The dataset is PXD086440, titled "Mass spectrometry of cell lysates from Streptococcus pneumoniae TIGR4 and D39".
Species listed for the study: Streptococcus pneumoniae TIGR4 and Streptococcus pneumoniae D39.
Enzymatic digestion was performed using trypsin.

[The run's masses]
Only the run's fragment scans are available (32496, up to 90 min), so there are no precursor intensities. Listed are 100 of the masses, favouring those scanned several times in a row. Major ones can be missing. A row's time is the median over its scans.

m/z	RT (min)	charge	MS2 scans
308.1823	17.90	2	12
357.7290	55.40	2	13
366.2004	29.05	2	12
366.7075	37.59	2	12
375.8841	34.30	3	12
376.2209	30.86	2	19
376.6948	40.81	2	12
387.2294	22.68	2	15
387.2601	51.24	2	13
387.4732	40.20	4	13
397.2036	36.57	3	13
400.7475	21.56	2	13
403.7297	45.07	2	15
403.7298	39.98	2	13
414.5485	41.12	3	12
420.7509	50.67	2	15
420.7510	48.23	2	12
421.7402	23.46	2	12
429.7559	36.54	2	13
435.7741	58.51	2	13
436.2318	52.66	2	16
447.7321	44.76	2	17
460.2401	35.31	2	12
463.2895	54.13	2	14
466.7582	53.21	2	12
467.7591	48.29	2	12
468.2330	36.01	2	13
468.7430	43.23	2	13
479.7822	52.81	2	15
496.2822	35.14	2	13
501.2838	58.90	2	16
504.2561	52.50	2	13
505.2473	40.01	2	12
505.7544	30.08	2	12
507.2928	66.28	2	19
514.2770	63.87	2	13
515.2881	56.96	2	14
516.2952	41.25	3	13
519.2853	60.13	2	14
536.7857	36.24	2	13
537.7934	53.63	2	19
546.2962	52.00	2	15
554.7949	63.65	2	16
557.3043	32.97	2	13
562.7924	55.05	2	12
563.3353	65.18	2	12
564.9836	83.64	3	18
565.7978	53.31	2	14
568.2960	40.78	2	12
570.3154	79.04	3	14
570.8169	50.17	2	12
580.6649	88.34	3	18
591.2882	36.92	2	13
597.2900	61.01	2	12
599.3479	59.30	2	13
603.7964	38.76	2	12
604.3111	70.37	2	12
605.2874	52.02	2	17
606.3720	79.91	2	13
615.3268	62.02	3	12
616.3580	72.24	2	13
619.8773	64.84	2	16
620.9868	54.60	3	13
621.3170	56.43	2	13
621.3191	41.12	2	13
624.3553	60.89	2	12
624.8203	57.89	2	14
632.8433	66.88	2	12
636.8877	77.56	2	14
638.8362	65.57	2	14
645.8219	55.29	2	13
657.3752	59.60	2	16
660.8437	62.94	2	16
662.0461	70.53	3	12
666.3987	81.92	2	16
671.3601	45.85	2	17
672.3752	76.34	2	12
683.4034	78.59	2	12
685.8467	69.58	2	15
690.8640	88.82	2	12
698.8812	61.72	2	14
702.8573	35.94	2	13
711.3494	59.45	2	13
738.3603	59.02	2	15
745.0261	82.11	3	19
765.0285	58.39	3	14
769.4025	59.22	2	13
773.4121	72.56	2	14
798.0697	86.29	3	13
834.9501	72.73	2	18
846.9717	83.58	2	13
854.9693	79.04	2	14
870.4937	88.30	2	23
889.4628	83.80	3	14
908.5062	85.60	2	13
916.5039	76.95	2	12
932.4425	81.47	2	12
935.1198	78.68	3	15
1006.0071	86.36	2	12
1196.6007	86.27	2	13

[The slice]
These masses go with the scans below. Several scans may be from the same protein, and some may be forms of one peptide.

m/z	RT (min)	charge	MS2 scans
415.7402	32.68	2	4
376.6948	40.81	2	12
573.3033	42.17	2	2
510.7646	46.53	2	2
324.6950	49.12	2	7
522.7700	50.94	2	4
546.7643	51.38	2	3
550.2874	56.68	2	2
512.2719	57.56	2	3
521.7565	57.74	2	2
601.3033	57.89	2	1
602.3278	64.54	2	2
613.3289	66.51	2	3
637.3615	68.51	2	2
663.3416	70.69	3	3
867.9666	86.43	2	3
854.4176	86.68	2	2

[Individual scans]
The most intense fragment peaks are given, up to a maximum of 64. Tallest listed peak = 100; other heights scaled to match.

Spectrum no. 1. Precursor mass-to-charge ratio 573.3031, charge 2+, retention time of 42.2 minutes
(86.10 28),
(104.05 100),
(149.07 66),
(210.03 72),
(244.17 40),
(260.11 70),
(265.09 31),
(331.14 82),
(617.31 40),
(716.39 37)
Explained peaks: 104.05 [imm. M] | 244.17 [y2] | 260.11 [b2] | 331.14 [b3] | 716.39 [y7]
ID: MQAVVGTTNPK
Posterior probability: 90%

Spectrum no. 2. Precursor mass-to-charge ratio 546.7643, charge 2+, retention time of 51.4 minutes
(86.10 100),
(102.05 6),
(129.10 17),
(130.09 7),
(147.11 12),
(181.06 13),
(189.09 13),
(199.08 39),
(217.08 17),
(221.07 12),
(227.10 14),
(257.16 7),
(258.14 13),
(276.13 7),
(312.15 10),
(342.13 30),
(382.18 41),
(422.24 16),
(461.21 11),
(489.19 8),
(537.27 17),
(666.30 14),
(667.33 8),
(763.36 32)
Explained peaks: 86.10 [imm. L/I] | 102.05 [a1] | 129.10 [y1-18] | 130.09 [y1-17] | 147.11 [y1] | 189.09 [a2] | 217.08 [b2] | 227.10 [internal PE] | 257.16 [y2-18] | 258.14 [y2-17] | 312.15 [b3-18] | 342.13 [internal PED] | 382.18 [y6(2+)] | 422.24 [y3] | 489.19 [internal PEDF] | 537.27 [y4] | 666.30 [y5] | 763.36 [y6]
ID: ESLPEDFQK
Posterior probability: 99%

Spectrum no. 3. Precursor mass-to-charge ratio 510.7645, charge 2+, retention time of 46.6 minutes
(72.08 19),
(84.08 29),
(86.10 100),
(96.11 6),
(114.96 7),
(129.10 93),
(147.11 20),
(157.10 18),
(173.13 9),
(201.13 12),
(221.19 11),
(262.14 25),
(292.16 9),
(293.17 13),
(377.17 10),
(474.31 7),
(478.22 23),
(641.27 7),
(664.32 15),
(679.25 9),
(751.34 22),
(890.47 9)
Explained peaks: 72.08 [imm. V] | 84.08 [imm. K-17] | 86.10 [imm. L/I] | 129.10 [a2] | 147.11 [y1] | 157.10 [b2] | 262.14 [y2] | 377.17 [y3] | 478.22 [y4] | 664.32 [y6] | 751.34 [y7]
ID: GVISSVTDDK
Posterior probability: 99%

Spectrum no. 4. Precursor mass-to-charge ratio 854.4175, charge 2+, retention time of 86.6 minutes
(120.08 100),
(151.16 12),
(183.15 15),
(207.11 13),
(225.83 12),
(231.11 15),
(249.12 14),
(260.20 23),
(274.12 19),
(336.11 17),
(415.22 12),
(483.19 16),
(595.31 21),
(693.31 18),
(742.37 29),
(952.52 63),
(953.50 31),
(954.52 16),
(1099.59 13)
Explained peaks: 120.08 [imm. F] | 260.20 [y2] | 274.12 [b3-18] | 483.19 [internal FGYD] | 595.31 [y5] | 952.52 [y8] | 1099.59 [y9]
ID: GSFTESFPLFGYDLK
Posterior probability: 90%

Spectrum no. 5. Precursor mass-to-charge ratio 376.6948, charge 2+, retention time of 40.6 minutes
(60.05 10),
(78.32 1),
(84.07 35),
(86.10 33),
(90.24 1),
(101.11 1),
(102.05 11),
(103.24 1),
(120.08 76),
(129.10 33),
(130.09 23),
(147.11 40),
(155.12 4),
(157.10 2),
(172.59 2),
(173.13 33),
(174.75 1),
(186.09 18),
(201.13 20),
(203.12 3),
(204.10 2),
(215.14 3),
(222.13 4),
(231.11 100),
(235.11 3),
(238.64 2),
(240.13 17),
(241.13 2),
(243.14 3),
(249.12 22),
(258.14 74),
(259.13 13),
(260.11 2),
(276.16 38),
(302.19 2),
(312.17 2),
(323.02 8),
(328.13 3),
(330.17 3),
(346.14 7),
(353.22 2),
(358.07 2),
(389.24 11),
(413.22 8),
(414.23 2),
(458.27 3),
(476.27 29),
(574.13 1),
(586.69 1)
Explained peaks: no ion series assigned
ID: unassigned

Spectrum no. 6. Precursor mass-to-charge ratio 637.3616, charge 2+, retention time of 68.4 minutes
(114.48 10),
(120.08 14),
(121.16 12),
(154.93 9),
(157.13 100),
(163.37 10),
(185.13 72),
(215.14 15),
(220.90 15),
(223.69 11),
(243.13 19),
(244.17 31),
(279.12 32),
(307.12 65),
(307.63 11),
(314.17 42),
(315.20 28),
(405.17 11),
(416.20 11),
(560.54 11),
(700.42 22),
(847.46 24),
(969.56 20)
Explained peaks: 120.08 [imm. F] | 157.13 [a2] | 185.13 [b2] | 215.14 [internal IE-28] | 243.13 [internal IE] | 244.17 [y2] | 314.17 [b3] | 315.20 [y3]
ID: AIELFGTQVAPK
Posterior probability: 90%

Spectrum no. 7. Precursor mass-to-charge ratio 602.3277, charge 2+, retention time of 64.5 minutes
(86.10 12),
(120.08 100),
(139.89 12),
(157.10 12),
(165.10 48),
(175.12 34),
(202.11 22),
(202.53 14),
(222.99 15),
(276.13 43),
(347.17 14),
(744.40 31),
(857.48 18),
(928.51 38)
Explained peaks: 86.10 [imm. L/I] | 120.08 [imm. F] | 175.12 [y1] | 276.13 [b2] | 347.17 [b3] | 744.40 [y6] | 857.48 [y7] | 928.51 [y8]
ID: FQALNQVLDR
Posterior probability: 90%

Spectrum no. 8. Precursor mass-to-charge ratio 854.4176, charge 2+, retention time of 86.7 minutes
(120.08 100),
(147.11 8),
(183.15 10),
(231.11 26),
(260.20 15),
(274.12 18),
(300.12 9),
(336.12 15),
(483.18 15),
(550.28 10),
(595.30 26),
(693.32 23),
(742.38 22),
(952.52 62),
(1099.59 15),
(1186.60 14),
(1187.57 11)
The same precursor as scan 4 and at about the same time. The peaks in common include scan 4's y2, y5, y8 and y9.
Explained peaks: 120.08 [imm. F] | 147.11 [y1] | 260.20 [y2] | 274.12 [b3-18] | 483.18 [internal FGYD] | 550.28 [y9(2+)] | 595.30 [y5] | 693.32 [internal PLFGYD] | 742.38 [y6] | 952.52 [y8] | 1099.59 [y9] | 1186.60 [y10]
ID: GSFTESFPLFGYDLK
Posterior probability: 99%

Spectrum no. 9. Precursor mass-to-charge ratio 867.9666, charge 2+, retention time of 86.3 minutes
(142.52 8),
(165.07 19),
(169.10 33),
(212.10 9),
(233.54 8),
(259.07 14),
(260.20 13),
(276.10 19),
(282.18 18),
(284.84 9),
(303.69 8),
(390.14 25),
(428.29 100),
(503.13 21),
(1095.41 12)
Explained peaks: 169.10 [internal PA] | 212.10 [b2-64] | 259.07 [b2-17] | 260.20 [y2] | 276.10 [b2] | 282.18 [internal IPA] | 390.14 [b3] | 428.29 [y4]
ID: M(+15.99)QNLGWAYTLIPAIK
Posterior probability: 90%

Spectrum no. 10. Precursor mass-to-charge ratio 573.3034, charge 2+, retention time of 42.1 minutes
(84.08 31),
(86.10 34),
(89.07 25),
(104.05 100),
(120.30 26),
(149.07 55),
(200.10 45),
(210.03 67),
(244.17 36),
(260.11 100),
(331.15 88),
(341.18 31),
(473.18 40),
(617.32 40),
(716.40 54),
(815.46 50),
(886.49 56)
The same precursor as scan 1 and at about the same time. Shared peaks include that scan's b2, b3, y2 and y7.
Explained peaks: 84.08 [imm. K-17] | 104.05 [imm. M] | 200.10 [internal QA] | 244.17 [y2] | 260.11 [b2] | 331.15 [b3] | 341.18 [y3-17] | 617.32 [y6] | 716.40 [y7] | 815.46 [y8] | 886.49 [y9]
ID: MQAVVGTTNPK
Posterior probability: 99%

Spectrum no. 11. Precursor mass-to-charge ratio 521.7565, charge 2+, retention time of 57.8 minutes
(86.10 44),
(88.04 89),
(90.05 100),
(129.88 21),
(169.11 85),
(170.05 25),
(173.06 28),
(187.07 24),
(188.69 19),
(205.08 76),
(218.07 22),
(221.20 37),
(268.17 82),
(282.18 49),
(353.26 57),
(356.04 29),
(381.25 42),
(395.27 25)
Explained peaks: 86.10 [imm. L/I] | 88.04 [imm. D] | 90.05 [y1] | 173.06 [internal DG] | 187.07 [y2-18] | 205.08 [y2] | 268.17 [b3] | 282.18 [internal PAI] | 353.26 [a4] | 381.25 [b4]
ID: VPAILDDGGDA
Posterior probability: 90%

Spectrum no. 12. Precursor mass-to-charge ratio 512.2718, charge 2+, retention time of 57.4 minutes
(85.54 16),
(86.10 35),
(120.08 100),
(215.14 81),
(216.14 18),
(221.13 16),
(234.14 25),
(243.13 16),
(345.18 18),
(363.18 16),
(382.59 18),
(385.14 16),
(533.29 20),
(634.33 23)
Explained peaks: 86.10 [imm. L/I] | 120.08 [imm. F] | 215.14 [a2] | 216.14 [y2-18] | 234.14 [y2] | 243.13 [b2] | 345.18 [y3-18] | 533.29 [y5] | 634.33 [y6]
ID: ELFTGIESK
Posterior probability: 99%

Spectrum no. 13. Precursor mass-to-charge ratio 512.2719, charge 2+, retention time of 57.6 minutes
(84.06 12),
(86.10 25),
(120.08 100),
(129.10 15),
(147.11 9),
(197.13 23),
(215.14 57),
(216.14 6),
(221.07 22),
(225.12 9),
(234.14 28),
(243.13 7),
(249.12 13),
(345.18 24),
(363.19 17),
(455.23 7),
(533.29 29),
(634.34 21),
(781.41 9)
The same precursor as scan 12 and at about the same time. The peaks in common include scan 12's b2, y2, y5 and y6.
Explained peaks: 86.10 [imm. L/I] | 120.08 [imm. F] | 129.10 [y1-18] | 147.11 [y1] | 215.14 [a2] | 225.12 [b2-18] | 234.14 [y2] | 243.13 [b2] | 249.12 [internal FT] | 345.18 [y3-18] | 363.19 [y3] | 533.29 [y5] | 634.34 [y6] | 781.41 [y7]
ID: ELFTGIESK
Posterior probability: 99%

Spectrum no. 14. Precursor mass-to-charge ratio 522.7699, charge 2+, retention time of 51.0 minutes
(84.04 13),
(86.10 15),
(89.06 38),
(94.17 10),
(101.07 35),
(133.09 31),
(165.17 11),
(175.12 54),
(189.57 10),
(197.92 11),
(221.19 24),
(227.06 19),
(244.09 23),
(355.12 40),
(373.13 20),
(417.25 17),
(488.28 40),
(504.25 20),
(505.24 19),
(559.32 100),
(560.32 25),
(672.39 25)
Explained peaks: 84.04 [imm. E-18] | 86.10 [imm. L/I] | 101.07 [imm. Q] | 175.12 [y1] | 227.06 [b2-18] | 244.09 [internal DQ] | 355.12 [b3-18] | 373.13 [b3] | 417.25 [y3] | 488.28 [y4] | 559.32 [y5]
ID: EDQIAALER
Posterior probability: 99%

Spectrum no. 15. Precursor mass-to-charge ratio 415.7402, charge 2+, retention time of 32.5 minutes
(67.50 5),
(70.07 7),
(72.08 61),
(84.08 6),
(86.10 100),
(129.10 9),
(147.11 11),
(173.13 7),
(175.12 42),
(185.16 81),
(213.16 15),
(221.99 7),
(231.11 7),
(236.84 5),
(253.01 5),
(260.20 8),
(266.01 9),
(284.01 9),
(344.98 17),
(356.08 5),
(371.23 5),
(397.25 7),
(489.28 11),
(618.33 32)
Explained peaks: 72.08 [imm. V] | 86.10 [imm. L/I] | 175.12 [y1] | 185.16 [a2] | 213.16 [b2] | 489.28 [y4] | 618.33 [y5]
ID: VIENTVR
Posterior probability: 80%

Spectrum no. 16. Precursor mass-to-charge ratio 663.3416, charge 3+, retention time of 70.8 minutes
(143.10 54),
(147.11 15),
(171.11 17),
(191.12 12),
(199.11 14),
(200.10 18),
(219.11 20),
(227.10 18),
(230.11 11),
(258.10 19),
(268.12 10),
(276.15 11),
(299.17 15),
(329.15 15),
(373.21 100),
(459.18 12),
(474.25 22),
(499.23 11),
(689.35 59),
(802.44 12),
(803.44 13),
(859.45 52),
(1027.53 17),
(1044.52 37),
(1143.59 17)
Explained peaks: 147.11 [y1] | 171.11 [b2] | 191.12 [internal AF-28] | 199.11 [internal TP] | 200.10 [internal AQ] | 219.11 [internal AF] | 227.10 [internal PE] | 230.11 [internal QT] | 258.10 [internal QE] | 276.15 [y2] | 299.17 [b3] | 373.21 [y3] | 474.25 [y4] | 689.35 [y6] | 802.44 [y7] | 859.45 [y8] | 1044.52 [y10] | 1143.59 [y11]
ID: GIQEAFAQVGQGLSQTPEK
Posterior probability: 99%

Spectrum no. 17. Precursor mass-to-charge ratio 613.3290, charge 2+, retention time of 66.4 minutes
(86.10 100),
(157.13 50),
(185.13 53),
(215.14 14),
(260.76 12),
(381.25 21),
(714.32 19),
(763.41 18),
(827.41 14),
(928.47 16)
Explained peaks: 86.10 [imm. L/I] | 157.13 [a2] | 185.13 [b2] | 215.14 [internal LT] | 381.25 [b4-18] | 714.32 [y6] | 827.41 [y7]
ID: LALTIDM(+15.99)GTFK
Posterior probability: 90%

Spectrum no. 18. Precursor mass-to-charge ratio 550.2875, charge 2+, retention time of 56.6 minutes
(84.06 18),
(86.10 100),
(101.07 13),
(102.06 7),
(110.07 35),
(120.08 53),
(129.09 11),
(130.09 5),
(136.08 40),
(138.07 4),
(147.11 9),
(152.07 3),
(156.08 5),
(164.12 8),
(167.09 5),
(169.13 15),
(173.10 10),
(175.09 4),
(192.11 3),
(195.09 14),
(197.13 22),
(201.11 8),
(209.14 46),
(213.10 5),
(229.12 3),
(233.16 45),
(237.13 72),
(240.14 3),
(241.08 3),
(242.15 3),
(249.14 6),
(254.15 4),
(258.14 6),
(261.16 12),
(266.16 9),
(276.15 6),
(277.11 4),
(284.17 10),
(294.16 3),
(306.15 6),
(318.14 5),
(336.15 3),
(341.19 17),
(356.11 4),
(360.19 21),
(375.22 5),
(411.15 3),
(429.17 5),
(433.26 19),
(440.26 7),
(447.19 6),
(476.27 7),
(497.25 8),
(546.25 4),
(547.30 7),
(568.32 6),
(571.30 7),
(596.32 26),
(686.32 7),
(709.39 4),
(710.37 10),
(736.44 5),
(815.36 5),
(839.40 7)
Explained peaks: 86.10 [imm. L/I] | 102.06 [imm. E] | 120.08 [imm. F] | 130.09 [y1-17] | 136.08 [imm. Y] | 147.11 [y1] | 233.16 [a2] | 258.14 [y2-18] | 261.16 [b2] | 276.15 [y2] | 318.14 [internal YAT-18] | 336.15 [internal YAT] | 375.22 [y3] | 476.27 [y4] | 547.30 [y5] | 710.37 [y6] | 839.40 [y7]
ID: LFEYATVEK
Posterior probability: 99%
Probably mixed in: HVPVYIQEDMVGHK (3+, m/z 551.28): 237.13 [b2] | 341.19 [y3] | 433.26 [b4] | 440.26 [y4] | 571.30 [y5] | 596.32 [b5]

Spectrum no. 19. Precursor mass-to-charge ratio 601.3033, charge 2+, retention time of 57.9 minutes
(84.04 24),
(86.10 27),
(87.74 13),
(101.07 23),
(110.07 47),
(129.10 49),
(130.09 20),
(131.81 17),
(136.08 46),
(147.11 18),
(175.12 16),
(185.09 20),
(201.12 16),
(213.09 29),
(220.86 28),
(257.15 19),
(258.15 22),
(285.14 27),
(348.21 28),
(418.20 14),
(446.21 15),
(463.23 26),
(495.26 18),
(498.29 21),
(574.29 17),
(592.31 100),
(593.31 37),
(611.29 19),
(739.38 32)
Explained peaks: 84.04 [imm. Q-17] | 86.10 [imm. L/I] | 101.07 [imm. Q] | 110.07 [imm. H] | 129.10 [y1-18] | 130.09 [y1-17] | 136.08 [imm. Y] | 147.11 [y1] | 185.09 [a2] | 213.09 [b2] | 258.15 [y2-17] | 285.14 [internal HF] | 348.21 [internal PLH] | 446.21 [internal PGYQ] | 463.23 [b4] | 495.26 [y4] | 592.31 [y5] | 739.38 [y6]
ID: DPLHFPGYQK
Posterior probability: 99%

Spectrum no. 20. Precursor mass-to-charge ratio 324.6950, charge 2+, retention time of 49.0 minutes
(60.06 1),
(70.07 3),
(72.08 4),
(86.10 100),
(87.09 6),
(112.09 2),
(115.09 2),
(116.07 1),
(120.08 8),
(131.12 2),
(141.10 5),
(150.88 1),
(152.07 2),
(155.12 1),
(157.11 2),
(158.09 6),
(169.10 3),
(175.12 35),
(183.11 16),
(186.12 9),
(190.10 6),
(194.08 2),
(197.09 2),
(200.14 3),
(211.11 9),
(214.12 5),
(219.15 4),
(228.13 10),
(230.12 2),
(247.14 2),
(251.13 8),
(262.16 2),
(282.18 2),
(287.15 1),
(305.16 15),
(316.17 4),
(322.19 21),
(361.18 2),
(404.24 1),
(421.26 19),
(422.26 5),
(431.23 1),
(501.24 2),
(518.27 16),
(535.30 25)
Explained peaks: no ion series assigned
ID: not identified

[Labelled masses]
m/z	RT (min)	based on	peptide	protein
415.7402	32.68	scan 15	VIENTVR (uncertain)	accD, if the peptide is right
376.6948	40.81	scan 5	no label	-
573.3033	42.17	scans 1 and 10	MQAVVGTTNPK	Oxidoreductase, aldo/keto reductase family protein (A0A0H2ZLY3)
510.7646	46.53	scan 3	GVISSVTDDK	rluB
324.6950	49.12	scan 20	no label	-
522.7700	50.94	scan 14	EDQIAALER	PTS system, mannose/fructose/sorbose family protein, IID component (A0A0H2ZQN6)
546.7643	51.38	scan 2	ESLPEDFQK	accD
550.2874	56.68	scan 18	LFEYATVEK	accD
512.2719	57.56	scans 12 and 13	ELFTGIESK	accD
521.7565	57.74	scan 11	VPAILDDGGDA	gatC
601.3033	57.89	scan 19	DPLHFPGYQK	accD
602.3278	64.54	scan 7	FQALNQVLDR	Oxidoreductase, aldo/keto reductase family protein (A0A0H2ZLY3)
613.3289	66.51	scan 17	LALTIDM(+15.99)GTFK	accD
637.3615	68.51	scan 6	AIELFGTQVAPK	Luciferase-like domain-containing protein (A0A0H2ZLN3)
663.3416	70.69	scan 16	GIQEAFAQVGQGLSQTPEK	PTS system, mannose/fructose/sorbose family protein, IID component (A0A0H2ZQN6)
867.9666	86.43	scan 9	M(+15.99)QNLGWAYTLIPAIK	PTS system, mannose/fructose/sorbose family protein, IID component (A0A0H2ZQN6)
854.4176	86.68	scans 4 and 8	GSFTESFPLFGYDLK	Luciferase-like domain-containing protein (A0A0H2ZLN3)

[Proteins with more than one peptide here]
- Scans 1, 7 and 10: 2 peptides of Oxidoreductase, aldo/keto reductase family protein (SPD_0693, A0A0H2ZLY3). These scans cover residues 235-244 and 268-278 of its 308 residues.
- Scans 2, 12, 13, 17, 18 and 19: 5 peptides of Acetyl-coenzyme A carboxylase carboxyl transferase subunit beta (accD, P0CC08). These scans cover residues 70-99, 151-159 and 245-253 of its 288 residues. Scan 15 may belong here too.
- Scans 4, 6 and 8: 2 peptides of Luciferase-like domain-containing protein (SPD_0249, A0A0H2ZLN3). These scans cover residues 114-128 and 328-339 of its 349 residues.
- Scans 9, 14 and 16: 3 peptides of PTS system, mannose/fructose/sorbose family protein, IID component (SPD_0262, A0A0H2ZQN6). These scans cover residues 31-45, 52-60 and 231-249 of its 303 residues.